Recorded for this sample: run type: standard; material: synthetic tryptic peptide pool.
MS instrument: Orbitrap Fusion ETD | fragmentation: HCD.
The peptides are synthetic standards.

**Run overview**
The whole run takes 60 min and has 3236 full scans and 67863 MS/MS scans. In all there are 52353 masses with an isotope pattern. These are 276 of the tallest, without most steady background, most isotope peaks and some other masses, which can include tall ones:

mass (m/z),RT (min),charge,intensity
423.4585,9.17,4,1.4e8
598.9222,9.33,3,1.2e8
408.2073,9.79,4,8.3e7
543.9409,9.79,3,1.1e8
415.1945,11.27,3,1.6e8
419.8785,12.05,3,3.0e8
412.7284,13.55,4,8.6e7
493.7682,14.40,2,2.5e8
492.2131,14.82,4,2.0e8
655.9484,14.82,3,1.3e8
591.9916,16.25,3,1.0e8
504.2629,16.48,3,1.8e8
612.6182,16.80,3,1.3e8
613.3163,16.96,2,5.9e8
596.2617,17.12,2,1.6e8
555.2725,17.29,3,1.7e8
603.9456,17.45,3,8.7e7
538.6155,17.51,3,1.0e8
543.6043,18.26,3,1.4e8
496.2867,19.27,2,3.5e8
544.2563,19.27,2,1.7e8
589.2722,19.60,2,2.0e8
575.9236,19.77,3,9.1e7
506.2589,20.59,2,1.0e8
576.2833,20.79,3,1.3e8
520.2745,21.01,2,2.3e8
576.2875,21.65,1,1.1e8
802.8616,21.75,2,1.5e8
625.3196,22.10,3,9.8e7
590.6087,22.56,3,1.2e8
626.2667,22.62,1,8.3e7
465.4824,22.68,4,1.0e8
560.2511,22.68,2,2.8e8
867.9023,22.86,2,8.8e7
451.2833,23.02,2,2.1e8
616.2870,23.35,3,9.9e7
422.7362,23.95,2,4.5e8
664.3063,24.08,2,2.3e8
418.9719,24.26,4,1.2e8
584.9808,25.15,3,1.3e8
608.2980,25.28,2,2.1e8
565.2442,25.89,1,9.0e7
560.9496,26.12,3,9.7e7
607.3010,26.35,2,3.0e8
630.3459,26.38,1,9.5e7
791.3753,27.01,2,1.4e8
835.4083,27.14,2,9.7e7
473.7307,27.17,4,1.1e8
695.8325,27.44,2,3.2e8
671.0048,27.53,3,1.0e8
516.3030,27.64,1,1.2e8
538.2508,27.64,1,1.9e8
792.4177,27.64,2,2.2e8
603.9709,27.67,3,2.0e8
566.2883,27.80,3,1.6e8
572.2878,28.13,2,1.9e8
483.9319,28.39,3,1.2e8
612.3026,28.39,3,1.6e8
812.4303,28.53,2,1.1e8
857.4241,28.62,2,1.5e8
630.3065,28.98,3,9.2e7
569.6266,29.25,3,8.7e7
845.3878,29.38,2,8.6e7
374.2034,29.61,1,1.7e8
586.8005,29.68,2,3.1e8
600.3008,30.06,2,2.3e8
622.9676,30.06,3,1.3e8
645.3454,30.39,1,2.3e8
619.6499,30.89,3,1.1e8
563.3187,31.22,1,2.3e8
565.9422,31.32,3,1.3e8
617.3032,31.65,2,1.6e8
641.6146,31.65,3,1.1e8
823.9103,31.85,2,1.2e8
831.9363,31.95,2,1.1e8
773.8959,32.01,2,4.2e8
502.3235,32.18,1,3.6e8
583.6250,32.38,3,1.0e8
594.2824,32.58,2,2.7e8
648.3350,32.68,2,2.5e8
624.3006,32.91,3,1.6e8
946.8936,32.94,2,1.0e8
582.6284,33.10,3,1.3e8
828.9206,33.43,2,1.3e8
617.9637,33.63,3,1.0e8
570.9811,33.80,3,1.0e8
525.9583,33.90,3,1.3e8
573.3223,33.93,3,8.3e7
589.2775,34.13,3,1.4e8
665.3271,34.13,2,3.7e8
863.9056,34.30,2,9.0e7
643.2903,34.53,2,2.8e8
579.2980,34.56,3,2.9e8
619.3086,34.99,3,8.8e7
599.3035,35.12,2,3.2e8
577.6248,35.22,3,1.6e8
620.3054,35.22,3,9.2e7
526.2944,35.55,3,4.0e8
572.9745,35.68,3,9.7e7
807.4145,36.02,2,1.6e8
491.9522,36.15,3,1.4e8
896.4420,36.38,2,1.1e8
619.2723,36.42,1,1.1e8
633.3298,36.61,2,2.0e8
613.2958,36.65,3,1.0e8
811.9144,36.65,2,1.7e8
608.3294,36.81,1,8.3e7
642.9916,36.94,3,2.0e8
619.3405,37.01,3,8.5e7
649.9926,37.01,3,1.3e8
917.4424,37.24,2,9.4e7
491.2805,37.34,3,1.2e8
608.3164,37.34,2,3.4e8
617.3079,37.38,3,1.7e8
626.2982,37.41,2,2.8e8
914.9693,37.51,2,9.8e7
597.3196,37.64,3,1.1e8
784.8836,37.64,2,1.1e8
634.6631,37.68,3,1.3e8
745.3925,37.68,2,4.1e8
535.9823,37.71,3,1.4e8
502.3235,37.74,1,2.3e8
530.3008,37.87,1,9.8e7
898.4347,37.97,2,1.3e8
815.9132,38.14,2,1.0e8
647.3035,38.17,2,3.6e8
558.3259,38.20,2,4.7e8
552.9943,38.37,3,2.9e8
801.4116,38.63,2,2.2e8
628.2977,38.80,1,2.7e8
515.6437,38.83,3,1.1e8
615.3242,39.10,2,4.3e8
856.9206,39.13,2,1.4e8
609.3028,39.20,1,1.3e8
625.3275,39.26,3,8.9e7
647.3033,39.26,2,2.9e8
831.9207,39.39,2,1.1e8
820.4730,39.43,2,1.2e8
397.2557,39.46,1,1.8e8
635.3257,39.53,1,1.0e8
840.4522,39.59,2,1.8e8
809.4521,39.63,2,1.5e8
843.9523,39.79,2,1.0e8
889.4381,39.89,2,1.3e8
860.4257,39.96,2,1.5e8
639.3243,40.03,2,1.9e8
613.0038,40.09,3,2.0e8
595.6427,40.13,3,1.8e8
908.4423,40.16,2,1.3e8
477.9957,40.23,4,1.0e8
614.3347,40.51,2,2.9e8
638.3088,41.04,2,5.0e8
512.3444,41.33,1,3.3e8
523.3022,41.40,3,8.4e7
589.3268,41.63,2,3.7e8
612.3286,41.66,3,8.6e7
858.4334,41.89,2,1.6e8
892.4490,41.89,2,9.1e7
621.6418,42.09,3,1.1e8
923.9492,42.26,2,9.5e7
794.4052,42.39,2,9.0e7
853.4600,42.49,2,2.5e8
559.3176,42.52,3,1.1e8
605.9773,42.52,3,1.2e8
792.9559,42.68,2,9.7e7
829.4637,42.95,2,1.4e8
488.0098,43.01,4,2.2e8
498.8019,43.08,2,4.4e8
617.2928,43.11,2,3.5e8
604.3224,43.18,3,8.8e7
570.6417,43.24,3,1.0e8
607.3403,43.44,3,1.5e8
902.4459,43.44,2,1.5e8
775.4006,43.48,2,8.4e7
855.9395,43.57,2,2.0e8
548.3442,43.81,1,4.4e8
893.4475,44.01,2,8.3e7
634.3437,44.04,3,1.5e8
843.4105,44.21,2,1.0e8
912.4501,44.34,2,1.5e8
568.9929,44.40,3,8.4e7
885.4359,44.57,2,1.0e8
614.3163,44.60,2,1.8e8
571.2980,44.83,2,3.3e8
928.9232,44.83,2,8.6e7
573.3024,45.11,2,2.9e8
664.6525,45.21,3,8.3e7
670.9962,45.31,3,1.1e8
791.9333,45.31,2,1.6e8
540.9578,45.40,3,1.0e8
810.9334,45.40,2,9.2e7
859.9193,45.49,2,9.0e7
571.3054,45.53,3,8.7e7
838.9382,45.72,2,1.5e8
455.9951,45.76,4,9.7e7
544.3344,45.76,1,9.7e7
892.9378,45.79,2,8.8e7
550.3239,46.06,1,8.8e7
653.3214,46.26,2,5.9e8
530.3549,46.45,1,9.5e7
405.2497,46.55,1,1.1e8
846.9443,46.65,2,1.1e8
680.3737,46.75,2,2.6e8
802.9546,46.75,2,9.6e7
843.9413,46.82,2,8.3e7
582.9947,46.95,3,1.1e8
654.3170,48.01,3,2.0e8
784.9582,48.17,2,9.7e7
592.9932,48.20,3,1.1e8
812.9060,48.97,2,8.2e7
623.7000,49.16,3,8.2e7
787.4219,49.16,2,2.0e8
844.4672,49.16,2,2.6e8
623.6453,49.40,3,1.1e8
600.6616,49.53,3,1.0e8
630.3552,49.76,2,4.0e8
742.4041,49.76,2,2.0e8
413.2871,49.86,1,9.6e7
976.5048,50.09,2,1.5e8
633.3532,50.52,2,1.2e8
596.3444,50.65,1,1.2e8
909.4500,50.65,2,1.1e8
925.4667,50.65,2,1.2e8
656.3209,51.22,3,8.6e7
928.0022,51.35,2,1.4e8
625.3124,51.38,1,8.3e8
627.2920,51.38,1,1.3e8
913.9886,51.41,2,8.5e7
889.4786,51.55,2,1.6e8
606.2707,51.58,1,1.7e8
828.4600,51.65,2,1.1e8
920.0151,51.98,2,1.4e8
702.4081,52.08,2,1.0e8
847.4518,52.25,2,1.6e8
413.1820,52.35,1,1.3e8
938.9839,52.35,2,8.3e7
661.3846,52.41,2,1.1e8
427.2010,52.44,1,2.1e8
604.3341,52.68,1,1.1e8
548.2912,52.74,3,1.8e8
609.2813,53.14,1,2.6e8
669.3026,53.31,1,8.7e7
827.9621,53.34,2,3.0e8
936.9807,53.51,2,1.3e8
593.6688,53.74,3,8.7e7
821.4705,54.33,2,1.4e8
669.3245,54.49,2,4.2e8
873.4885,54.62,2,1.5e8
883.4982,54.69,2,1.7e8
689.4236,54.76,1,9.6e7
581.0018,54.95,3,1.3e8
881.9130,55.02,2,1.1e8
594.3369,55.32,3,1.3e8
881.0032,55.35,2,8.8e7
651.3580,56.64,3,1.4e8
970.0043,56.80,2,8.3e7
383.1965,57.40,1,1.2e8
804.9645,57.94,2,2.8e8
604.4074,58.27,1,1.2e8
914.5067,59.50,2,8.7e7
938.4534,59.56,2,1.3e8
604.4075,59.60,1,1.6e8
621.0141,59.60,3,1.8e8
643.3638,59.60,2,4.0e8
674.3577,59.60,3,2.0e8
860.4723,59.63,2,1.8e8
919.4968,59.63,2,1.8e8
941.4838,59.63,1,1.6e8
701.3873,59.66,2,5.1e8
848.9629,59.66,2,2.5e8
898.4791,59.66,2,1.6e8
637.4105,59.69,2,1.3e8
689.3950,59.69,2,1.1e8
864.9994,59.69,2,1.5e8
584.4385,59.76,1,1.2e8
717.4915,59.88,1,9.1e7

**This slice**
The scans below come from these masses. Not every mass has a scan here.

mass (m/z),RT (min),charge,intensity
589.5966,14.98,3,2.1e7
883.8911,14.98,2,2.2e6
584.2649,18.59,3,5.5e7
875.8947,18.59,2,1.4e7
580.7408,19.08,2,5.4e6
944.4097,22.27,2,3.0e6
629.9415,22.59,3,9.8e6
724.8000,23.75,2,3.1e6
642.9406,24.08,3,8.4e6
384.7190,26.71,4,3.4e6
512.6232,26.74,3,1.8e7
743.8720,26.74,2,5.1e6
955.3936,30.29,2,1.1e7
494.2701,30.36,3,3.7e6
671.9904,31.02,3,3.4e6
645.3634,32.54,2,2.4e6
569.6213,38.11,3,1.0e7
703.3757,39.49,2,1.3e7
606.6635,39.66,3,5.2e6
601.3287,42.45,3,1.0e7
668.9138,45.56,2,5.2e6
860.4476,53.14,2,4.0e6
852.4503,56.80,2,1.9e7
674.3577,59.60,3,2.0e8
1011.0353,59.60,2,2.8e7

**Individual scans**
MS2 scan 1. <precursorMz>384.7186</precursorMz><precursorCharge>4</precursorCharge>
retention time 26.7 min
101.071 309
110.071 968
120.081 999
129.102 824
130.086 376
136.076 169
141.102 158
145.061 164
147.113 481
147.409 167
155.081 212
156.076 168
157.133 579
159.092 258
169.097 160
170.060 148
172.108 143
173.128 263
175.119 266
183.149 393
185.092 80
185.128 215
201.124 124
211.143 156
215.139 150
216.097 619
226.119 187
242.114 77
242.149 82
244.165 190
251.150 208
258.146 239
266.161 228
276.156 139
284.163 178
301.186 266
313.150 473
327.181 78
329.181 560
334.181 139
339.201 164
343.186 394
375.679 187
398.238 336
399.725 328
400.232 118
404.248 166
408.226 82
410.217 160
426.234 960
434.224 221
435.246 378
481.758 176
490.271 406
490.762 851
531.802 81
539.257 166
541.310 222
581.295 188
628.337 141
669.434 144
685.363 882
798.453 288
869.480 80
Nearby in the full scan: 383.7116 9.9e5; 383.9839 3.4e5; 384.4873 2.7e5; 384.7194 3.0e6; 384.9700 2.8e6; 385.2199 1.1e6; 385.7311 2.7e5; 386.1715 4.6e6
Ranking:
#1 SGALPLQALGSHKEK, probability 0.99
Peak assignments: imm H 110.071, b5 426.234, y6 685.363, y9-NH3^2+ 490.762, y1-H2O 129.102, b3 216.097, int. AL-CO 157.133, b4 329.181, y1 147.113, y9-H2O^2+ 490.271, y6^2+ 343.186, int. LP-CO 183.149, y8^2+ 435.246, y1-NH3 130.086, a5 398.238, y7^2+ 399.725, imm Q 101.071, y7 798.453, a4 301.186, y2-H2O 258.146, int. HK 266.161, y4 541.310, int. AL 185.128, y3 404.248, b2 145.061, int. PLQ 339.201, int. GSHK 410.217, int. LP 211.143, y5 628.337, y6-H2O^2+ 334.181, y2 276.156, y7^2+ iso1 400.232, int. LQ 242.149, b5-H2O 408.226, y8 869.480

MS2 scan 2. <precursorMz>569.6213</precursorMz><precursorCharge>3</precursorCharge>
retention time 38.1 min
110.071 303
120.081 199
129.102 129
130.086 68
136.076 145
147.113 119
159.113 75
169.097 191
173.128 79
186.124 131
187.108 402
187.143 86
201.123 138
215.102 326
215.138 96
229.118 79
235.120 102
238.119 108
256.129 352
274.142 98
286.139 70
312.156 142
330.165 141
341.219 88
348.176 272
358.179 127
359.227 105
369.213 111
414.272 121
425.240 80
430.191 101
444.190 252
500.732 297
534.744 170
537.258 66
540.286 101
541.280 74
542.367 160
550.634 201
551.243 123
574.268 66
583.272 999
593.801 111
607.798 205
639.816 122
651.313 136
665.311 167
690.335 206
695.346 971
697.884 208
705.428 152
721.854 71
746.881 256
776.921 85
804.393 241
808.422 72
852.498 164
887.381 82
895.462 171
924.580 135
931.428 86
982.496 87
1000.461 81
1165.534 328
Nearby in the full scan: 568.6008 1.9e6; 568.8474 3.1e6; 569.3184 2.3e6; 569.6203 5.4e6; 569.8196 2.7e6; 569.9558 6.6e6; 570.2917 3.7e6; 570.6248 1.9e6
Ranking:
#1 VDITLPHNEANSHIF, probability 0.99
Peak assignments: y10^2+ 583.272, a2 187.108, y10 1165.534, b2 215.102, imm H 110.071, y13^2+ 746.881, y14^2+ 804.393, y12^2+ 690.335, imm F 120.081, y9^2+ 534.744, int. DIT-H2O 312.156, int. DIT 330.165, y11^2+ 639.816, b11-H2O^2+ 593.801, y8 931.428, y10-H2O^2+ 574.268, b10-NH3^2+ 537.258

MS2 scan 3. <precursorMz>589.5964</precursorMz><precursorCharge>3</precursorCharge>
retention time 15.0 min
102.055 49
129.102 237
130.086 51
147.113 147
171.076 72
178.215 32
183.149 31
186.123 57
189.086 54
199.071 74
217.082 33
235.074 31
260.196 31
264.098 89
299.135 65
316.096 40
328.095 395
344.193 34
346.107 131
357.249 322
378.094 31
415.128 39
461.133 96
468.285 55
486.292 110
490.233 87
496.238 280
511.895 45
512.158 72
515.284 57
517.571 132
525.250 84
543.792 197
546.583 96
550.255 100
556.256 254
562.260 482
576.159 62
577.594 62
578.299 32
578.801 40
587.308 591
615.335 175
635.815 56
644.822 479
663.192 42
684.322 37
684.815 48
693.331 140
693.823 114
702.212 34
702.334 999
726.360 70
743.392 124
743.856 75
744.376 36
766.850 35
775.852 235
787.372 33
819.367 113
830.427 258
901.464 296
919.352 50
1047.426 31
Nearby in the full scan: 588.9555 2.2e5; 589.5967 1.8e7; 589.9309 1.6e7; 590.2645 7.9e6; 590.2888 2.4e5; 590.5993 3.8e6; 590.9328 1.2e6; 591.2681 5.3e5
Ranking:
#1 ESM[+15.9949]DDSGKASQEEPLK, probability 0.99
Peak assignments: y13^2+ 702.334, y11^2+ 587.308, y12^2+ 644.822, y3 357.249, y8 901.464, y7 830.427, y1-H2O 129.102, y14^2+ 775.852, y10^2+ 543.792, y5 615.335, y1 147.113, y13-H2O^2+ 693.331, y14^3+ 517.571, b3-H2O 346.107, y6 743.392, y13-NH3^2+ 693.823, y15^2+ 819.367, y4 486.292, b4-H2O 461.133, y15^3+ 546.583, y14-CH4SO^2+ 743.856, b2-H2O 199.071, y6-NH3 726.360, b5-H2O 576.159, int. GK 186.123, y9^2+ 515.284, y12-H2O^2+ 635.815, y4-H2O 468.285, a2 189.086, y1-NH3 130.086, b9-H2O 919.352, a1 102.055, b6-H2O 663.192, y11-NH3^2+ 578.801, y14-H2O^2+ 766.850, int. SGKA 344.193, b2 217.082, y15-CH4SO^2+ 787.372, y11-H2O^2+ 578.299, y2 260.196, int. M[+15.9949]DD 378.094, int. SM[+15.9949] 235.074

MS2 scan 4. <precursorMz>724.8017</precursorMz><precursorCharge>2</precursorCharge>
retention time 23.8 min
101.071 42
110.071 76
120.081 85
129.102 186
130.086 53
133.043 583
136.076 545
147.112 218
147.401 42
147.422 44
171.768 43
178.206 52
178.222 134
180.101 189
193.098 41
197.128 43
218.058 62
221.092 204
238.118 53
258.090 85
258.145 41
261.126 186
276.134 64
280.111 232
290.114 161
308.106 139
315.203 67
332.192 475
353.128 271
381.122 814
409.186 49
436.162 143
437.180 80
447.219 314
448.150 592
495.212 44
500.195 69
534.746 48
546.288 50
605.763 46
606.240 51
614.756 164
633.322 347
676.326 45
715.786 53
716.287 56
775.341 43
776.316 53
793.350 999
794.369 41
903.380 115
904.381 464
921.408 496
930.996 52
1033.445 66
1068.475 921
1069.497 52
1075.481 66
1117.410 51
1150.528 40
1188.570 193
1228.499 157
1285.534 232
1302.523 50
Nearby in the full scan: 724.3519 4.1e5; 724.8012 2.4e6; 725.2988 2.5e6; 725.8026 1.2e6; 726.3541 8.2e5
Ranking:
#1 YGC[+57.0215]FQC[+57.0215]SVDGQK, probability 0.99
Peak assignments: y7 793.350, y9 1068.475, b3 381.122, imm C(cam) 133.043, imm Y 136.076, y8 921.408, y3 332.192, y8-NH3 904.381, y6 633.322, y4 447.219, a3 353.128, int. C[+57.0215]F-CO 280.111, y11 1285.534, y1 147.112, b2 221.092, y1-H2O 129.102, y10^2+ 614.756, y10 1228.499, int. C[+57.0215]FQ 436.162, int. C[+57.0215]F 308.106, imm F 120.081, int. FQ 276.134, int. GC[+57.0215] 218.058, prec-NH3^2+ 716.287, y7-NH3 776.316, y1-NH3 130.086, b9 1117.410, y10-NH3^2+ 606.240, y5 546.288, y9^2+ 534.746, y7-H2O 775.341, imm Q 101.071, y2-NH3 258.145, a2 193.098

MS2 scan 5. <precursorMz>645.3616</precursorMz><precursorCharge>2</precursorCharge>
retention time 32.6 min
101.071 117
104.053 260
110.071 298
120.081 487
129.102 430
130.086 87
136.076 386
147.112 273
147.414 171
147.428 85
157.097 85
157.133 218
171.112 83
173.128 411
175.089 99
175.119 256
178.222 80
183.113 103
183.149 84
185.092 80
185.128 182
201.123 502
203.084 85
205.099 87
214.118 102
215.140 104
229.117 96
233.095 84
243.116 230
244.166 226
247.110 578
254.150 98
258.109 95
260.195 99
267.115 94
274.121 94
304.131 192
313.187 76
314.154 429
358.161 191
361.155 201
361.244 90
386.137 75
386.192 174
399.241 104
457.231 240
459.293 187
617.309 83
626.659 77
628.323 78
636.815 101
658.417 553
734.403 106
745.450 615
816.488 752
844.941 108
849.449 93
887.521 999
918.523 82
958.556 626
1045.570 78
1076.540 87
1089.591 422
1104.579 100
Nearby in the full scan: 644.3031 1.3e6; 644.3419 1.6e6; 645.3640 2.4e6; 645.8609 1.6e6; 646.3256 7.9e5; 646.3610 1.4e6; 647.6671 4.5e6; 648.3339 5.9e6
Ranking:
#1 VTMAAASPVTLTK, probability 0.99
Peak assignments: y9 887.521, y8 816.488, y10 958.556, y7 745.450, y6 658.417, b2 201.123, y1-H2O 129.102, b3-H2O 314.154, y11 1089.591, a2 173.128, y1 147.112, imm M 104.053, int. TMA 304.131, int. TL 215.140, b2-H2O 183.113, int. AAA 214.118, int. MA-CO 175.089, int. MAA 274.121, y3 361.244, int. TM-CO 205.099, y1-NH3 130.086, int. MA 203.084, int. SP-CO 157.097, int. TM 233.095, int. SP 185.092

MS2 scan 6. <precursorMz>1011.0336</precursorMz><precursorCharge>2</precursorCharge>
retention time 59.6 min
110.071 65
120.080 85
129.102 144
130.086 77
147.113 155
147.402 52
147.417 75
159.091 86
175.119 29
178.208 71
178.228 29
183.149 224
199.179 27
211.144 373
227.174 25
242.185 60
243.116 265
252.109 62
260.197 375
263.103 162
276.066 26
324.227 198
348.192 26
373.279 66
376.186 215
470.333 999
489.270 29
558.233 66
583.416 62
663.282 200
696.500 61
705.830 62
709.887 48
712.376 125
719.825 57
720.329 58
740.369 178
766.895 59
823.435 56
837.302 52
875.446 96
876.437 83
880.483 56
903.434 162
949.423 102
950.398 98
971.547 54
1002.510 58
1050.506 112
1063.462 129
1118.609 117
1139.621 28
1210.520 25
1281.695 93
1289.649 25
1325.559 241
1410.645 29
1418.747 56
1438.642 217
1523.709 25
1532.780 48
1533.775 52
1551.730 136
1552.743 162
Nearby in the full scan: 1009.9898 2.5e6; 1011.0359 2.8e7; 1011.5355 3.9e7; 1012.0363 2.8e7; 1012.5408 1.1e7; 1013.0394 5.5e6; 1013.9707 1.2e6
Ranking:
#1 FDLINHYFC[+57.0215]DLLPLLK, probability 0.99
Peak assignments: y4 470.333, y2 260.197, int. LP 211.144, b10 1325.559, int. LP-CO 183.149, b11 1438.642, b3 376.186, b10^2+ 663.282, int. LLP 324.227, b6 740.369, b7 903.434, b2 263.103, b12 iso1 1552.743, y1 147.113, y1-H2O 129.102, b12 1551.730, a6 712.376, b8 1050.506, a7 875.446, y10 1281.695, imm F 120.080, a7 iso1 876.437, y1-NH3 130.086, y3 373.279, imm H 110.071, y5 583.416, int. NH 252.109, y6 696.500, y2-H2O 242.185, y12^2+ 766.895, b11^2+ iso1 720.329, prec-NH3^2+ 1002.510, b11^2+ 719.825, y11 1418.747, y13^2+ 823.435, y8 971.547, y12 iso1 1533.775, y12 1532.780, b4 489.270, a11 1410.645, int. LI-CO 199.179, a3 348.192, int. C[+57.0215]D 276.066, b9 1210.520, int. LI 227.174

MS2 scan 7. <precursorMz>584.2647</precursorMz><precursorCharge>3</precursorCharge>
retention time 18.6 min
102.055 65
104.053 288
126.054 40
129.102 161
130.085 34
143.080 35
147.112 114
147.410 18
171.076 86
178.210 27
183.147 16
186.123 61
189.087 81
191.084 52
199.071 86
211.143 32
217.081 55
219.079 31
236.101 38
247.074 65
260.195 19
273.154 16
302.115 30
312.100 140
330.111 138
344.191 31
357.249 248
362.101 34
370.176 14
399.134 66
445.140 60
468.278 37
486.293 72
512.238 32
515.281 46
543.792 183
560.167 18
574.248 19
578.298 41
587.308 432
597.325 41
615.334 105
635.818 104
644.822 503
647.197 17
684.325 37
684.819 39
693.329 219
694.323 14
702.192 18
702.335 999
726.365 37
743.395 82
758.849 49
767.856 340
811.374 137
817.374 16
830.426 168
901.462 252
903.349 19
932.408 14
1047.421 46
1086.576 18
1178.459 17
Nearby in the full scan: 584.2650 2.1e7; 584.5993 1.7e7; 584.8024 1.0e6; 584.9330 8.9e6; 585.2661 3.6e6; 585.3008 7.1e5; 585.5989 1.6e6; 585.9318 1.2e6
Against scan 3, the neutral mass is about 16.00 Da lighter. The peaks in common include that scan's y6, y7, y8, y9^2+, y10^2+, y11^2+, y12^2+ and y13^2+. Moved by the same mass, divided by the ion's charge: scan 3's y14^2+ to 767.856, y14^3+ to 512.238, y15^2+ to 811.374.
Ranking:
#1 ESMDDSGKASQEEPLK, probability 0.99
Peak assignments: y13^2+ 702.335, y12^2+ 644.822, y11^2+ 587.308, y14^2+ 767.856, imm M 104.053, y8 901.462, y3 357.249, y13-H2O^2+ 693.329, y10^2+ 543.792, y7 830.426, y1-H2O 129.102, b3-H2O 330.111, y15^2+ 811.374, y1 147.112, y5 615.334, y12-H2O^2+ 635.818, b2-H2O 199.071, y6 743.395, a2 189.087, y4 486.293, a1 102.055, int. MD 247.074, int. GK 186.123, b4-H2O 445.140, b2 217.081, int. SM-CO 191.084, y14-H2O^2+ 758.849, y9^2+ 515.281, y11-H2O^2+ 578.298, y5-H2O 597.325, y4-H2O 468.278, y6-NH3 726.365, int. MDD 362.101, y1-NH3 130.085, int. PL 211.143, y14^3+ 512.238, int. SGKA 344.191, int. SM 219.079, y2 260.195, b9-H2O 903.349, y10 1086.576, b5-H2O 560.167, b6-H2O 647.197, int. SGK 273.154, int. PL-CO 183.147

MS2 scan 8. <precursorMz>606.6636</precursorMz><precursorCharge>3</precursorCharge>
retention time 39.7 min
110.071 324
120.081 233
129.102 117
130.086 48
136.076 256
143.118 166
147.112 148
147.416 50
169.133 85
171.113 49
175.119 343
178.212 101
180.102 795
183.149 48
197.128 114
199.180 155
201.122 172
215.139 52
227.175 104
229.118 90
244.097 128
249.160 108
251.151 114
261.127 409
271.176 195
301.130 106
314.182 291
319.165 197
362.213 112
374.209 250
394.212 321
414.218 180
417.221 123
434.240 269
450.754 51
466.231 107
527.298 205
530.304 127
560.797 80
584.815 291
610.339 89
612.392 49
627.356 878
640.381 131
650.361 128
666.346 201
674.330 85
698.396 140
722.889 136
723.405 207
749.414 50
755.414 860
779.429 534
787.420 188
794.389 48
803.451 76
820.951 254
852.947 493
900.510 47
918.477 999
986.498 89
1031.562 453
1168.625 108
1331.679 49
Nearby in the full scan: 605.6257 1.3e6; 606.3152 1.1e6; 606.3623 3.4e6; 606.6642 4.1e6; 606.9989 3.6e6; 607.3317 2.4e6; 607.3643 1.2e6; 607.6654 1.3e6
Ranking:
#1 IM[+15.9949]ILYHLYGAPIQNR, probability 0.99
Peak assignments: y8 918.477, y5 627.356, y7 755.414, y13^2+ 779.429, y14^2+ 852.947, y9 1031.562, b2 261.127, y1 175.119, imm H 110.071, b6^2+ 394.212, y10^2+ 584.815, y5^2+ 314.182, imm Y 136.076, y14-CH4SO^2+ 820.951, b3 374.209, int. ILYH 527.298, y11^2+ 666.346, b6 787.420, int. LYH 414.218, int. IL-CO 199.180, y6 698.396, y12^2+ 722.889, b5 650.361, y4 530.304, y3 417.221, b2-CH4SO 197.128, int. HL 251.151, y10 1168.625, int. YH 301.130, int. IL 227.175, b9^2+ 560.797, b7^2+ 450.754, y11 1331.679

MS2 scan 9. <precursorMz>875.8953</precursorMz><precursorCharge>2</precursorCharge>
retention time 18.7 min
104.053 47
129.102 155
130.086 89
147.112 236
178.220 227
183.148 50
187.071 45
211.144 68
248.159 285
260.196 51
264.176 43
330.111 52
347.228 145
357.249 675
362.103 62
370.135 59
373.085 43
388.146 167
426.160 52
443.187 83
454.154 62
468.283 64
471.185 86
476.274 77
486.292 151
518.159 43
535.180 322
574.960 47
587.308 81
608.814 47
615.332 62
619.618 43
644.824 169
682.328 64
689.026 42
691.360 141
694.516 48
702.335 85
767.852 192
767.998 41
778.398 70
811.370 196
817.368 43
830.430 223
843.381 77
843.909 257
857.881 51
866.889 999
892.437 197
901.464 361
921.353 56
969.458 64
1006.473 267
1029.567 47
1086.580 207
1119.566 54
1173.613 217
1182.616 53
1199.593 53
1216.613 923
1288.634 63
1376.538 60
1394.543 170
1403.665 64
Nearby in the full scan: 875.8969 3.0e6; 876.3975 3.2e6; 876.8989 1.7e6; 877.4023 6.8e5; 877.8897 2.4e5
Same neutral mass as scan 7, at another charge and at about the same time. The peaks in common include that scan's y7, y8, y10, y11^2+, y12^2+, y13^2+, y14^2+ and y15^2+.
Ranking:
#1 ESMDDSGKASQEEPLK, probability 0.99
Peak assignments: prec-H2O^2+ 866.889, y3 357.249, y8 901.464, y1 147.112, y7 830.430, y11 1173.613, y10 1086.580, y15^2+ 811.370, y14^2+ 767.852, b13 1394.543, y12^2+ 644.824, y1-H2O 129.102, y4 486.292, y1-NH3 130.086, y13^2+ 702.335, y11^2+ 587.308, int. PL 211.144, y13 1403.665, y4-H2O 468.283, y12 1288.634, y5 615.332, int. MDD 362.103, b13-H2O 1376.538, b9 921.353, b3-H2O 330.111, y2 260.196, int. PL-CO 183.148, imm M 104.053, y9 1029.567
Another precursor seems to contribute: ADSNM[+15.9949]PLNNSSQEVTK, 2+, precursor 875.89. Ions: b2 187.071, y2 248.159, y3 347.228, b4 388.146, y4 476.274, b5 535.180, y6 691.360, y7 778.398, y8 892.437, y9 1006.473, y10 1119.566, y11 1216.613

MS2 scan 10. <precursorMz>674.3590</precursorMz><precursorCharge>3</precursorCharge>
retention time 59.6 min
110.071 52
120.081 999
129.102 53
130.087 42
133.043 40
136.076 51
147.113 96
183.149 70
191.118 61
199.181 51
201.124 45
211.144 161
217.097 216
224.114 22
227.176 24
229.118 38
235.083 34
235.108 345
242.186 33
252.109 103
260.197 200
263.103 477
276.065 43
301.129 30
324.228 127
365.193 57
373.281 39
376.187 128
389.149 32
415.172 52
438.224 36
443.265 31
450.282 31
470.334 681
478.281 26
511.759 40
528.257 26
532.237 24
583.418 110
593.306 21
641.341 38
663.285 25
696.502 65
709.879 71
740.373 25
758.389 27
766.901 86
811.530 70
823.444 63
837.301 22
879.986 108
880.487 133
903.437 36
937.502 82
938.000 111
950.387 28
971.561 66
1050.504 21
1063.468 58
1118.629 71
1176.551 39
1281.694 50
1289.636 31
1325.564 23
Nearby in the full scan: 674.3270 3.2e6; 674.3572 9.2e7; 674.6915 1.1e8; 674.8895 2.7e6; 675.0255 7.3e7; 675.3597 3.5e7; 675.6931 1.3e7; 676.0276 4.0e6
Same neutral mass as scan 6, at another charge and at about the same time. The peaks in common include that scan's y3, y4, y5, y6, y8, y10, y12^2+ and y13^2+.
Ranking:
#1 FDLINHYFC[+57.0215]DLLPLLK, probability 0.99
Peak assignments: imm F 120.081, y4 470.334, b2 263.103, a2 235.108, y2 260.197, int. LP 211.144, y14^2+ iso1 880.487, b3 376.187, int. LLP 324.228, y15^2+ iso1 938.000, y5 583.418, y14^2+ 879.986, int. NH 252.109, y1 147.113, y12^2+ 766.901, y15^2+ 937.502, y11^2+ 709.879, y9 1118.629, int. LP-CO 183.149, y7 811.530, y8 971.561, y6 696.502, y13^2+ 823.444, int. INH 365.193, y1-H2O 129.102, imm H 110.071, int. NHY 415.172, int. LI-CO 199.181, imm Y 136.076, y10 1281.694, int. DL-CO 201.124, int. C[+57.0215]D 276.065, y1-NH3 130.087, imm C(cam) 133.043, y3 373.281, int. DL 229.118, b7 903.437, y2-H2O 242.186, int. C[+57.0215]DL 389.149, int. HY 301.129, y12-NH3^2+ 758.389, int. LINH 478.281, int. INHY 528.257, b6 740.373, b10^2+ 663.285, int. LI 227.176, b10 1325.564, int. NH-CO 224.114, b8 1050.504

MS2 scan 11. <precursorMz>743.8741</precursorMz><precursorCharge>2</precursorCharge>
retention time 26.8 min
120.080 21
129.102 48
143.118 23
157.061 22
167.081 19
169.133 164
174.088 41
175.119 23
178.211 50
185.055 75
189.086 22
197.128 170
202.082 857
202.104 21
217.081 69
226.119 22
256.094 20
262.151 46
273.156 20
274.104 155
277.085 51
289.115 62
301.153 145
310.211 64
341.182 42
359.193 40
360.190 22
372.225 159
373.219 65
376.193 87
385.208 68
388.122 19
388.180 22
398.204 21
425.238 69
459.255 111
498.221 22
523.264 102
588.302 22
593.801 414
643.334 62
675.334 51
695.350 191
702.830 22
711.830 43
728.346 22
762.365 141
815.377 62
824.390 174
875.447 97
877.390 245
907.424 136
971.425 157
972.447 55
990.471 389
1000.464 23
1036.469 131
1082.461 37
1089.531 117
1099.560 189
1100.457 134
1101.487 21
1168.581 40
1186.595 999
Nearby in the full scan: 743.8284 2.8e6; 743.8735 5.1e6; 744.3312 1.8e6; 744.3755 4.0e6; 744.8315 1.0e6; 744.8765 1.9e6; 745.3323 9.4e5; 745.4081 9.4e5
Ranking:
#1 SNVPVLDSSESPQK, probability 0.99
Peak assignments: y11 1186.595, b2 202.082, y11^2+ 593.801, y9 990.471, y8 877.390, int. VP 197.128, int. VP-CO 169.133, y3 372.225, b3 301.153, y7 762.365, y10 1089.531, y4 459.255, b2-NH3 185.055, int. SE 217.081, int. PVLD 425.238, int. PVL 310.211, y12^2+ 643.334, y6 675.334, y1-H2O 129.102, a2 174.088, y11-H2O 1168.581, int. PQ 226.119, y5 588.302, int. SE-CO 189.086, b4 398.204, a3 273.156

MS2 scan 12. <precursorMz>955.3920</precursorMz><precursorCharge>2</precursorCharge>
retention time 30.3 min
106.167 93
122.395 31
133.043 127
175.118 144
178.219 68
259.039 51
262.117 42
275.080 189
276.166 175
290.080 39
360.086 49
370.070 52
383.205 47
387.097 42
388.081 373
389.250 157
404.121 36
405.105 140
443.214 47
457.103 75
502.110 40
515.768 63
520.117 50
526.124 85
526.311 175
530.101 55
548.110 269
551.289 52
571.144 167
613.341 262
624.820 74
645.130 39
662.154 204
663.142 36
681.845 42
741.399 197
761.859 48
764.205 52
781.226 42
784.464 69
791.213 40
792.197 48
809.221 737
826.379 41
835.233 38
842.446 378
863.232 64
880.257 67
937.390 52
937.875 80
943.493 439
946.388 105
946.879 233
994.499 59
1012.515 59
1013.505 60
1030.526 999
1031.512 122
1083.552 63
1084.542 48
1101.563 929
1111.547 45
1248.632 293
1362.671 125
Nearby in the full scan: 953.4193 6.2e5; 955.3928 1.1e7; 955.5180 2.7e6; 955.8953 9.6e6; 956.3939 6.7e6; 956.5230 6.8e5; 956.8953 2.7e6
Ranking:
#1 C[+39.9949]DEC[+57.0215]NFASTTQSHLTR, probability 0.75
Peak assignments: y9 1030.526, y10 1101.563, b6 809.221, y8 943.493, y7 842.446, b3 388.081, y11 1248.632, b4 548.110, y5 613.341, prec-NH3^2+ 946.879, b5 662.154, y6 741.399, int. C[+57.0215]N 275.080, y4 526.311, y2 276.166, y3 389.250, y1 175.118, int. DEC[+57.0215] 405.105, imm C(cam) 133.043, y12 1362.671, prec-H2O^2+ 946.388, y11^2+ 624.820, b7 880.257, b7-NH3 863.232, y10-H2O 1083.552, y9^2+ 515.768, y9-NH3 1013.505, y9-H2O 1012.515, b4-H2O 530.101, b3-H2O 370.070, y10^2+ 551.289, b2 259.039, a4 520.117, a3 360.086, y10-NH3 1084.542, y13^2+ 761.859, b6-NH3 792.197, int. DEC[+57.0215]-H2O 387.097, int. NF 262.117, a6 781.226, y12^2+ 681.845, y14^2+ 826.379, b6-H2O 791.213, b5-NH3 645.130, int. EC[+57.0215] 290.080, int. EC[+57.0215]N 404.121

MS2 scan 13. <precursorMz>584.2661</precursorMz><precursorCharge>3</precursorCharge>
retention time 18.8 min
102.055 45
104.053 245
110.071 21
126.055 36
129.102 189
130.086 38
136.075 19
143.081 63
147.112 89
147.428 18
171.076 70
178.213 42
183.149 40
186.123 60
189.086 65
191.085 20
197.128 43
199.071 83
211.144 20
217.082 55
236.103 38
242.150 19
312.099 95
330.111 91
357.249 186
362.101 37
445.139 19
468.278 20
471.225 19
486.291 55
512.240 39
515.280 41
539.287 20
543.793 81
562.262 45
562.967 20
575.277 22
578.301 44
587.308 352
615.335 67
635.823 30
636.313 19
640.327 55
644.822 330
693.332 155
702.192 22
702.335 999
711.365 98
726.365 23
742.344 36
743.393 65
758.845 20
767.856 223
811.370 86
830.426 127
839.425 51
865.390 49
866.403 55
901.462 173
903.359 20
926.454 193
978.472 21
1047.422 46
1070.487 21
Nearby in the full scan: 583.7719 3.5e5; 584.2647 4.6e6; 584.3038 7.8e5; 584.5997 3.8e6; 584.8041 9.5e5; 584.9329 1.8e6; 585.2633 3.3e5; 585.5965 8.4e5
The same neutral mass as scan 9, at another charge and at about the same time. The peaks in common include that scan's y5, y7, y8, y11^2+, y12^2+, y13^2+, y14^2+ and y15^2+.
Ranking:
#1 ESMDDSGKASQEEPLK, probability 0.99
Peak assignments: y13^2+ 702.335, y11^2+ 587.308, y12^2+ 644.822, imm M 104.053, y14^2+ 767.856, y1-H2O 129.102, y3 357.249, y8 901.462, y13-H2O^2+ 693.332, y7 830.426, b3-H2O 330.111, y1 147.112, y15^2+ 811.370, b2-H2O 199.071, y10^2+ 543.793, y5 615.335, y6 743.393, a2 189.086, int. GK 186.123, b2 217.082, y4 486.291, a1 102.055, y11-H2O^2+ 578.301, y9^2+ 515.280, int. PL-CO 183.149, y14^3+ 512.240, y1-NH3 130.086, int. MDD 362.101, y12-H2O^2+ 635.823, y6-NH3 726.365, y4-H2O 468.278, y14-H2O^2+ 758.845, int. PL 211.144, y12-NH3^2+ 636.313, b4-H2O 445.139

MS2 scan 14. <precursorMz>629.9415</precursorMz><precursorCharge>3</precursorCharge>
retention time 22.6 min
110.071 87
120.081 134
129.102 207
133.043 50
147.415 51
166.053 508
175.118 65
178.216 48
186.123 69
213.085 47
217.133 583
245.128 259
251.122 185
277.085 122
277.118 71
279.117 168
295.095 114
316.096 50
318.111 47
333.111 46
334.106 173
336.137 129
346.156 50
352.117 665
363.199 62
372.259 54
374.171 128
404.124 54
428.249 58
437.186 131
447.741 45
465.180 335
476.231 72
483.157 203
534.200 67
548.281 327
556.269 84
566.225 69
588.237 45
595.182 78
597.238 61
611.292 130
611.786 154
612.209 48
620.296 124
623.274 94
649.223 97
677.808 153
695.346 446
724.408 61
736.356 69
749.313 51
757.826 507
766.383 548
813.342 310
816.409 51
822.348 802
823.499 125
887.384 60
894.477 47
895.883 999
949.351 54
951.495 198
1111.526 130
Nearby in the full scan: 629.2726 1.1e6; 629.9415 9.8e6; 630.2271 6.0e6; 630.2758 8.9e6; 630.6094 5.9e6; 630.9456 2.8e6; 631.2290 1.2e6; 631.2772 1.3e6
Ranking:
#1 PFEC[+57.0215]DQC[+57.0215]GKAFGQSTR, probability 0.98
Peak assignments: y15^2+ 895.883, y14^2+ 822.348, a2 217.133, y7 766.383, y13^2+ 757.826, y6 695.346, y5 548.281, y14-H2O^2+ 813.342, b2 245.128, y9 951.495, y11-NH3^2+ 611.786, y12^2+ 677.808, imm F 120.081, y10 1111.526, y11-H2O^2+ 611.292, b3 374.171, y11^2+ 620.296, b5 649.223, y10^2+ 556.269, int. FE 277.118, int. GK 186.123, b4 534.200, y1 175.118, y3 363.199, b10^2+ 597.238, int. C[+57.0215]DQ 404.124, y13-NH3^2+ 749.313, imm C(cam) 133.043, int. C[+57.0215]GK 346.156, y8 894.477, y8^2+ 447.741, b10-H2O^2+ 588.237

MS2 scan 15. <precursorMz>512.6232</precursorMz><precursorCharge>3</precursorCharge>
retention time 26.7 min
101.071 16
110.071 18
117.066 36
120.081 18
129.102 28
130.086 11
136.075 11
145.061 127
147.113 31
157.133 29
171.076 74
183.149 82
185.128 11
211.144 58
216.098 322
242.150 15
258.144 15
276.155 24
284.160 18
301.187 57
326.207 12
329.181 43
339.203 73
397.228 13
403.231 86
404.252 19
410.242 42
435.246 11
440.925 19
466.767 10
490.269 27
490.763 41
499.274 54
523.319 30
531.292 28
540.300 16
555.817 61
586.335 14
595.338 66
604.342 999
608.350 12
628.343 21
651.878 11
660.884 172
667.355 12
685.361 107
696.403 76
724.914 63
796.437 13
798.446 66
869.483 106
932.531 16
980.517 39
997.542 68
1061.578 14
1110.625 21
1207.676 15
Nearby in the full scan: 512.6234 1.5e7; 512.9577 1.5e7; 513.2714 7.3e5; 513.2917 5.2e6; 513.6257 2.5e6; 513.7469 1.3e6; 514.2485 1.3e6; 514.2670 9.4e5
The same neutral mass as scan 1, at another charge and at about the same time. The peaks in common include scan 1's y1, y2, y3, y5, y6, y7, y8 and y8^2+.
Ranking:
#1 SGALPLQALGSHKEK, probability 0.99
Peak assignments: y11^2+ 604.342, b3 216.098, y12^2+ 660.884, b2 145.061, y6 685.361, y8 869.483, int. LP-CO 183.149, y13^2+ 696.403, int. PLQ 339.203, y9 997.542, y7 798.446, y11-H2O^2+ 595.338, y14^2+ 724.914, y10^2+ 555.817, int. LP 211.144, a4 301.187, y9^2+ 499.274, b4 329.181, int. PLQA 410.242, y9-NH3^2+ 490.763, y9-NH3 980.517, a2 117.066, y1 147.113, int. PLQAL 523.319, int. AL-CO 157.133, y1-H2O 129.102, y9-H2O^2+ 490.269, y2 276.155, y10 1110.625, y5 628.343, y3 404.252, y12^3+ 440.925, imm H 110.071, imm Q 101.071, y2-H2O 258.144, y11 1207.676, int. LQ 242.150, int. AL 185.128, y8^2+ 435.246, y1-NH3 130.086, y12-H2O^2+ 651.878

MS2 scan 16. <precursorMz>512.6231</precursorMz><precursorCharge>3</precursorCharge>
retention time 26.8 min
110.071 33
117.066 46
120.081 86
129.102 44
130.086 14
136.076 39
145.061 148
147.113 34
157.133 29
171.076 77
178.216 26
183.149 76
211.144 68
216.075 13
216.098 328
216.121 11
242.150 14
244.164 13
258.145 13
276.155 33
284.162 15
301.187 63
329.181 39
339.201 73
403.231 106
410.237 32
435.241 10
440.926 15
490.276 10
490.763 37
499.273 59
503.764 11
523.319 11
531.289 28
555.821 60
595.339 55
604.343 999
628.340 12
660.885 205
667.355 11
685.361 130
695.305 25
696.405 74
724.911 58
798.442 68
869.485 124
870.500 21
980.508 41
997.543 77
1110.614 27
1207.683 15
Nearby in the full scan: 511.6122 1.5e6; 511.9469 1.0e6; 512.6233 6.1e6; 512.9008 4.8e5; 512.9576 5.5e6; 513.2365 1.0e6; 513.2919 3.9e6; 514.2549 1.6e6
The same precursor as scan 15 and at about the same time. Recurring here: that scan's y10, y10^2+, y11, y11^2+, y12^2+, y12^3+, y13^2+ and y14^2+.
Ranking:
#1 SGALPLQALGSHKEK, probability 0.99
Peak assignments: y11^2+ 604.343, b3 216.098, y12^2+ 660.885, b2 145.061, y6 685.361, y8 869.485, y9 997.543, int. LP-CO 183.149, y13^2+ 696.405, int. PLQ 339.201, int. LP 211.144, y7 798.442, a4 301.187, y10^2+ 555.821, y9^2+ 499.273, y14^2+ 724.911, y11-H2O^2+ 595.339, a2 117.066, y1-H2O 129.102, y9-NH3 980.508, b4 329.181, y9-NH3^2+ 490.763, y1 147.113, y2 276.155, imm H 110.071, int. PLQA 410.237, y10 1110.614, y8 iso1 870.500, y11 1207.683, y12^3+ 440.926, y1-NH3 130.086, int. LQ 242.150, y2-H2O 258.145, y5 628.340, int. PLQAL 523.319, y8^2+ 435.241, y9-H2O^2+ 490.276

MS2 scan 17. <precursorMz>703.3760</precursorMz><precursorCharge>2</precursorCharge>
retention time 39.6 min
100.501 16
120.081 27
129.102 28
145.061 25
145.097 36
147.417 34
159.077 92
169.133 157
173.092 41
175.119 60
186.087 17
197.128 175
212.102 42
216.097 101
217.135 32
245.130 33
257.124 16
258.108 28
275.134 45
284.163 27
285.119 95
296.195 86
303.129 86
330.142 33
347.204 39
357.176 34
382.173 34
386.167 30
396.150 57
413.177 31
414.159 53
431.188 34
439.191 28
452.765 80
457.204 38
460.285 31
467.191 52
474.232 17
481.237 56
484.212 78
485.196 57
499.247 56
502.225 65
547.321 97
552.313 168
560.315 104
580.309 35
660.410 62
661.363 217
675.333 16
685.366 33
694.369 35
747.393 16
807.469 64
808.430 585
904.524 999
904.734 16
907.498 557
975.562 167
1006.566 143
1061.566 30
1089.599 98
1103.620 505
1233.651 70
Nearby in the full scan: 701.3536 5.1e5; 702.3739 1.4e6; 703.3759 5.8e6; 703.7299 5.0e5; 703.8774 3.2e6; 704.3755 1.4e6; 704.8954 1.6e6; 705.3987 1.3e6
Ranking:
#1 ATGSNAPFLSLTAR, probability 0.99
Peak assignments: y8 904.524, y9 975.562, y10 1089.599, y5 547.321, y8^2+ 452.765, b6-H2O 484.212, y12 1233.651, b6 502.225, y7 807.469, y6 660.410, y1 175.119, b6-NH3 485.196, b5-NH3 414.159, b3-H2O 212.102, b2 173.092, y3 347.204, a2 145.097, y11-NH3^2+ 580.309, prec-H2O^2+ 694.369, b5 431.188, int. GSNA 330.142, y4 460.285, b5-H2O 413.177, imm F 120.081, a6 474.232
Another precursor seems to contribute: TGGSPVVFTGNLTR, 2+, precursor 703.38. Ions: b2 159.077, b3 216.097, b4 303.129, b6 499.247, y5 560.315, y6 661.363, y7 808.430, y8 907.498, y9 1006.566, y10 1103.620

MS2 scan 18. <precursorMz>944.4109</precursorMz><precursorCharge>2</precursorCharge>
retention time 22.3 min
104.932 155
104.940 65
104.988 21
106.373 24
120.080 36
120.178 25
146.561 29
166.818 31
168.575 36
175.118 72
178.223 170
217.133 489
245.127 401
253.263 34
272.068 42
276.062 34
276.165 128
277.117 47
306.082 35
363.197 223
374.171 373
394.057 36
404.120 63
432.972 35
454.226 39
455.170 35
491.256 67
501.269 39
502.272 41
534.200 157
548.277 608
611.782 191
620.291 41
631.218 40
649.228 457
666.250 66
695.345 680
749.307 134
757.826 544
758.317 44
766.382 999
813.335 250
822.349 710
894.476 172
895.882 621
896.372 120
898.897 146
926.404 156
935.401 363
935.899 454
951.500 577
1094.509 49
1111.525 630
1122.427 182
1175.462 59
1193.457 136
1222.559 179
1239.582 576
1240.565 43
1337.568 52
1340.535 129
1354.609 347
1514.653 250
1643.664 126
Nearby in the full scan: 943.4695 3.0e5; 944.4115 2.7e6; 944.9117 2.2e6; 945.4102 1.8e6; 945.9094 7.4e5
The same neutral mass as scan 14, at another charge and at about the same time. Shared peaks include scan 14's y7, y8, y9, y10, y11^2+, y13^2+, y14^2+ and y15^2+.
Ranking:
#1 PFEC[+57.0215]DQC[+57.0215]GKAFGQSTR, probability 0.99
Peak assignments: y7 766.382, y14^2+ 822.349, y6 695.345, y10 1111.525, y15^2+ 895.882, y5 548.277, y9 951.500, y11 1239.582, y13^2+ 757.826, a2 217.133, b5 649.228, prec-NH3^2+ 935.899, b2 245.127, b3 374.171, prec-H2O^2+ 935.401, y12 1354.609, y13 1514.653, y14-H2O^2+ 813.335, y3 363.197, y11-NH3^2+ 611.782, b9 1122.427, y11-NH3 1222.559, y8 894.476, b4 534.200, b10 1193.457, y13-NH3^2+ 749.307, b11 1340.535, y2 276.165, y14 1643.664, y15^2+ iso1 896.372, y1 175.118, y4 491.256, int. C[+57.0215]DQ 404.120, b10-H2O 1175.462, y12-NH3 1337.568, y10-NH3 1094.509, int. FE 277.117, y13^2+ iso1 758.317, y11 iso1 1240.565, y11^2+ 620.291, b5-H2O 631.218, imm F 120.080, int. C[+57.0215]D 276.062

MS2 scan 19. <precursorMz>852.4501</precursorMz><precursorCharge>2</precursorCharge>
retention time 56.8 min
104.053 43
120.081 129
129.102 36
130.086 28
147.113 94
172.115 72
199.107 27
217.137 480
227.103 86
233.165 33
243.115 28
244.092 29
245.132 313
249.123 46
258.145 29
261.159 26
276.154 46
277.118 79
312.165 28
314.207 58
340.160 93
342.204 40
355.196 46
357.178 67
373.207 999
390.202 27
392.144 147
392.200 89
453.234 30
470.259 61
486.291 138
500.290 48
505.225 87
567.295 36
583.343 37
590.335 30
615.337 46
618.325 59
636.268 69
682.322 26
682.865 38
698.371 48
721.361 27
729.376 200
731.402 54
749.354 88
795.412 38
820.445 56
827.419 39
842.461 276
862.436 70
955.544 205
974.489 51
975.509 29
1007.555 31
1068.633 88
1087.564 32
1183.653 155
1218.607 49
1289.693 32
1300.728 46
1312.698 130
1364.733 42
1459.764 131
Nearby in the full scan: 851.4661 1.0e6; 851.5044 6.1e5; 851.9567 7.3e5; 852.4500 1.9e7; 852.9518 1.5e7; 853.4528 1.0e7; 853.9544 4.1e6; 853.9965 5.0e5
Ranking:
#1 MLFEDLLLNEIPEK, probability 0.99
Peak assignments: y3 373.207, a2 217.137, b2 245.132, y7 842.461, y8 955.544, y6 729.376, y10 1183.653, int. FED 392.144, y4 486.291, y12 1459.764, y11 1312.698, imm F 120.081, y1 147.113, b3 392.200, y9 1068.633, b6 749.354, int. LFED 505.225, int. PE 227.103, int. FE 277.118, b7 862.436, b5 636.268, int. LNE 357.178, int. LLNE 470.259, b10 1218.607, y2 276.154, y5 615.337, int. FE-CO 249.123, y3-H2O 355.196, imm M 104.053, int. DLL 342.204, y1-H2O 129.102, int. LF-CO 233.165, y2-H2O 258.145, int. NE 244.092, y1-NH3 130.086, a6 721.361, int. LFE 390.202, int. PE-CO 199.107, int. LF 261.159

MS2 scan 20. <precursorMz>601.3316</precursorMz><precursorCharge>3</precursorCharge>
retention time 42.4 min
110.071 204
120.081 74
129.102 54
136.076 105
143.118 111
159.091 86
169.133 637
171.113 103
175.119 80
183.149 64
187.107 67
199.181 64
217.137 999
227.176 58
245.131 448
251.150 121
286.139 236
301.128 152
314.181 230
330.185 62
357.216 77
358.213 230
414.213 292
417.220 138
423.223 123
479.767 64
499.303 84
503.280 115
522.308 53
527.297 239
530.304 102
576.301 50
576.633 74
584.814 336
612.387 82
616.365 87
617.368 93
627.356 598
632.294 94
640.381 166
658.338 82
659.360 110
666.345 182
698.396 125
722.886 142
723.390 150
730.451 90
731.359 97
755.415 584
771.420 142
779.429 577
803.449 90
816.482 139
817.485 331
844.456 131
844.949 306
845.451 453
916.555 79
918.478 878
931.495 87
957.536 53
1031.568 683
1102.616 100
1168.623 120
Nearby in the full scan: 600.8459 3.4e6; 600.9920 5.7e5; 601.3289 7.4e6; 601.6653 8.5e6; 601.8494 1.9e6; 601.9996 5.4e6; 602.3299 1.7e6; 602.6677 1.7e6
Compared with scan 8, the neutral mass is about 16.00 Da lighter. Recurring here: scan 8's y7, y8, y9, y10, y10^2+, y11^2+, y12^2+ and y13^2+. Shifted by that mass, divided by the ion's charge: that scan's b2 to 245.131, b3 to 358.213, b6 to 771.420, y14^2+ to 844.949.
Ranking:
#1 IMILYHLYGAPIQNR, probability 0.99
Peak assignments: a2 217.137, y8 918.478, y9 1031.568, y5 627.356, y7 755.415, y13^2+ 779.429, y14^2+ iso1 845.451, b2 245.131, y10^2+ 584.814, y14^2+ 844.949, int. LYH 414.213, int. ILYH 527.297, b3 358.213, y5^2+ 314.181, imm H 110.071, y11^2+ 666.345, int. YH 301.128, y12^2+ iso1 723.390, y12^2+ 722.886, b6 771.420, y3 417.220, y6 698.396, int. HL 251.150, y10 1168.623, imm Y 136.076, y4 530.304, y1 175.119, int. IL-CO 199.181, int. IL 227.176, y10-NH3^2+ 576.301

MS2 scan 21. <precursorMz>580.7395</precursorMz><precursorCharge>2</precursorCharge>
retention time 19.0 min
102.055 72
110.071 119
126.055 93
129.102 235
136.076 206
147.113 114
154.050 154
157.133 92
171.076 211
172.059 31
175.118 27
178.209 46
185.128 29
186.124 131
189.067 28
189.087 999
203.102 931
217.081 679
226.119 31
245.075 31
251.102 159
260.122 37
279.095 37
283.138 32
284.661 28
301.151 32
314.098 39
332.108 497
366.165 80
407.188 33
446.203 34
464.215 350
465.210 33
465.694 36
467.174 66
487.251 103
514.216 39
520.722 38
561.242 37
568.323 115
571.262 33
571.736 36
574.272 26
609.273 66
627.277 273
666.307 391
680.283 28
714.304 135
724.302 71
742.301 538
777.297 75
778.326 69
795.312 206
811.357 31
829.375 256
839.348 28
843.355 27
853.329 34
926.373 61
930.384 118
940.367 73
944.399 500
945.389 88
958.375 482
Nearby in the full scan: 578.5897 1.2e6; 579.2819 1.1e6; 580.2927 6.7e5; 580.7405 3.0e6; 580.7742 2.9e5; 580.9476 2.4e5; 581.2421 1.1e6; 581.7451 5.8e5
Ranking:
#1 SEDYGKDYPS, probability 0.99
Peak assignments: a2 189.087, y2 203.102, b2 217.081, y8 944.399, b3 332.108, b8 958.375, y6 666.307, int. DYGK 464.215, y7 829.375, b7 795.312, imm Y 136.076, int. DY-CO 251.102, int. GK 186.124, a8 930.384, y8 iso1 945.389, y3 366.165, b7-H2O 777.297, b8-H2O 940.367, imm E 102.055, b3-H2O 314.098, int. DY 279.095, prec-H2O^2+ 571.736, int. KDY 407.188, int. DYGK iso1 465.210, int. GKD 301.151, int. ED 245.075, y7-H2O 811.357, b6 680.283

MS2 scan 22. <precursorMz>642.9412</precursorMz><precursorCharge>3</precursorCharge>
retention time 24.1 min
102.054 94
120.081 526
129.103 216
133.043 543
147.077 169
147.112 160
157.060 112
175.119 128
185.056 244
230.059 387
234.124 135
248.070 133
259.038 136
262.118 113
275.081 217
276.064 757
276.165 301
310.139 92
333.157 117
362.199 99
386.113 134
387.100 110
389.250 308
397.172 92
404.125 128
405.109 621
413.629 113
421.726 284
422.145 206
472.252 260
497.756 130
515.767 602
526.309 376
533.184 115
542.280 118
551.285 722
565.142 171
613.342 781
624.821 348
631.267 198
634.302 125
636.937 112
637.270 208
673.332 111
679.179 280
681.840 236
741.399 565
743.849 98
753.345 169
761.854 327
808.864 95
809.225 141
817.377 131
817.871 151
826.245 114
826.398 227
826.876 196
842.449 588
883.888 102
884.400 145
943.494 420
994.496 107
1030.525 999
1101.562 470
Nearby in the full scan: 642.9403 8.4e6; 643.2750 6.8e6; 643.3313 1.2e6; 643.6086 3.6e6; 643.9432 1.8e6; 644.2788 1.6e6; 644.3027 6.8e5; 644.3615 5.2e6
Ranking:
#1 C[+57.0215]DEC[+57.0215]NFASTTQSHLTR, probability 0.99
Peak assignments: y9 1030.525, y5 613.342, b2 276.064, y10^2+ 551.285, b3 405.109, y9^2+ 515.767, y7 842.449, y6 741.399, a1 133.043, imm F 120.081, y10 1101.562, y8 943.494, y4 526.309, y11^2+ 624.821, y13^2+ 761.854, y3 389.250, y2 276.165, y7^2+ 421.726, b5 679.179, y8^2+ 472.252, y12^2+ 681.840, int. C[+57.0215]N 275.081, prec-NH3^3+ 637.270, int. C[+57.0215]NF 422.145, b4 565.142, y13-NH3^2+ 753.345, y14-NH3^2+ 817.871, y15^2+ iso1 884.400, b6-NH3 809.225, int. NF-CO 234.124, int. EC[+57.0215]N-H2O 386.113, a2 248.070, y14-H2O^2+ 817.377, int. EC[+57.0215]N 404.125, y1 175.119, y10-H2O^2+ 542.280, int. NFA 333.157, b6 826.245, int. NF 262.118, prec-H2O^3+ 636.937, y12-NH3^2+ 673.332, b3-H2O 387.100, y15^2+ 883.888, y6-H2O^2+ 362.199, imm E 102.054

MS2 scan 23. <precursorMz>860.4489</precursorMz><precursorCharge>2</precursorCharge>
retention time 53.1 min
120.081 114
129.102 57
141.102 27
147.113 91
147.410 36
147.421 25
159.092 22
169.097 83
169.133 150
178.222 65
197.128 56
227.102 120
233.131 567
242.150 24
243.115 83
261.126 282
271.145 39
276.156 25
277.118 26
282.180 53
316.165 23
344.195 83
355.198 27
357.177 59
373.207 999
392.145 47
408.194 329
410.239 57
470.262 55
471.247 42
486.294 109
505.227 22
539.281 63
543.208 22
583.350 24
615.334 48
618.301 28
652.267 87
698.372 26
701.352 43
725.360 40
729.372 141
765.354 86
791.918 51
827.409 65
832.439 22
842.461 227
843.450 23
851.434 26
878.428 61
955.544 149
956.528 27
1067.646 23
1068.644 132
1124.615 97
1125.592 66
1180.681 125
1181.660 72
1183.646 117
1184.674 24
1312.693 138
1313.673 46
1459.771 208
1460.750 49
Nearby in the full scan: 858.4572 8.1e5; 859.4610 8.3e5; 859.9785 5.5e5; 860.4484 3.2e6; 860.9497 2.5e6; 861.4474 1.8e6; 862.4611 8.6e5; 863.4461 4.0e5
Compared with scan 19, this peptide measures about 16.00 Da heavier. Recurring here: scan 19's y5, y6, y7, y8, y9, y10, y11 and y12. Moved by the same mass: that scan's b2 to 261.126, b3 to 408.194, b5 to 652.267, b6 to 765.354, b7 to 878.428.
Ranking:
#1 M[+15.9949]LFEDLLLNEIPEK, probability 0.99
Peak assignments: y3 373.207, a2 233.131, b3 408.194, b2 261.126, y7 842.461, y12 1459.771, y8 955.544, y6 729.372, y11 1312.693, y9 1068.644, int. PE 227.102, y10 1183.646, imm F 120.081, y4 486.294, y1 147.113, b5 652.267, b6 765.354, b2-H2O 243.115, b3-CH4SO 344.195, b7 878.428, int. LNE 357.177, y1-H2O 129.102, b2-CH4SO 197.128, int. LLNE 470.262, y12 iso1 1460.750, y5 615.334, int. FED 392.145, b6-CH4SO 701.352, int. EDLL 471.247, y3-H2O 355.198, int. FE 277.118, prec-H2O^2+ 851.434, y2 276.156, int. LFED 505.227

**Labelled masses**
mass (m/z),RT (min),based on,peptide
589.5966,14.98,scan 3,ESM[+15.9949]DDSGKASQEEPLK
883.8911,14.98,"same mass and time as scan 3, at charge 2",ESM[+15.9949]DDSGKASQEEPLK
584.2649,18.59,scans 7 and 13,ESMDDSGKASQEEPLK
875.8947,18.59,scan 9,ESMDDSGKASQEEPLK
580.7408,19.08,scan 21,SEDYGKDYPS
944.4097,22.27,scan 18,PFEC[+57.0215]DQC[+57.0215]GKAFGQSTR
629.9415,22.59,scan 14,PFEC[+57.0215]DQC[+57.0215]GKAFGQSTR
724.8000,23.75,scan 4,YGC[+57.0215]FQC[+57.0215]SVDGQK
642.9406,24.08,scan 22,C[+57.0215]DEC[+57.0215]NFASTTQSHLTR
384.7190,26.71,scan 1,SGALPLQALGSHKEK
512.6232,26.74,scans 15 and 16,SGALPLQALGSHKEK
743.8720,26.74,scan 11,SNVPVLDSSESPQK
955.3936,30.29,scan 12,C[+39.9949]DEC[+57.0215]NFASTTQSHLTR (uncertain)
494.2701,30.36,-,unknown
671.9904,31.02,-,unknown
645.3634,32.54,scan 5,VTMAAASPVTLTK
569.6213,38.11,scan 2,VDITLPHNEANSHIF
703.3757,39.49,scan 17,ATGSNAPFLSLTAR
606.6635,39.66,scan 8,IM[+15.9949]ILYHLYGAPIQNR
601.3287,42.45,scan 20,IMILYHLYGAPIQNR
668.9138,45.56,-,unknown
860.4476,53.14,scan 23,M[+15.9949]LFEDLLLNEIPEK
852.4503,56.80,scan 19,MLFEDLLLNEIPEK
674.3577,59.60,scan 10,FDLINHYFC[+57.0215]DLLPLLK
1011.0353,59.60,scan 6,FDLINHYFC[+57.0215]DLLPLLK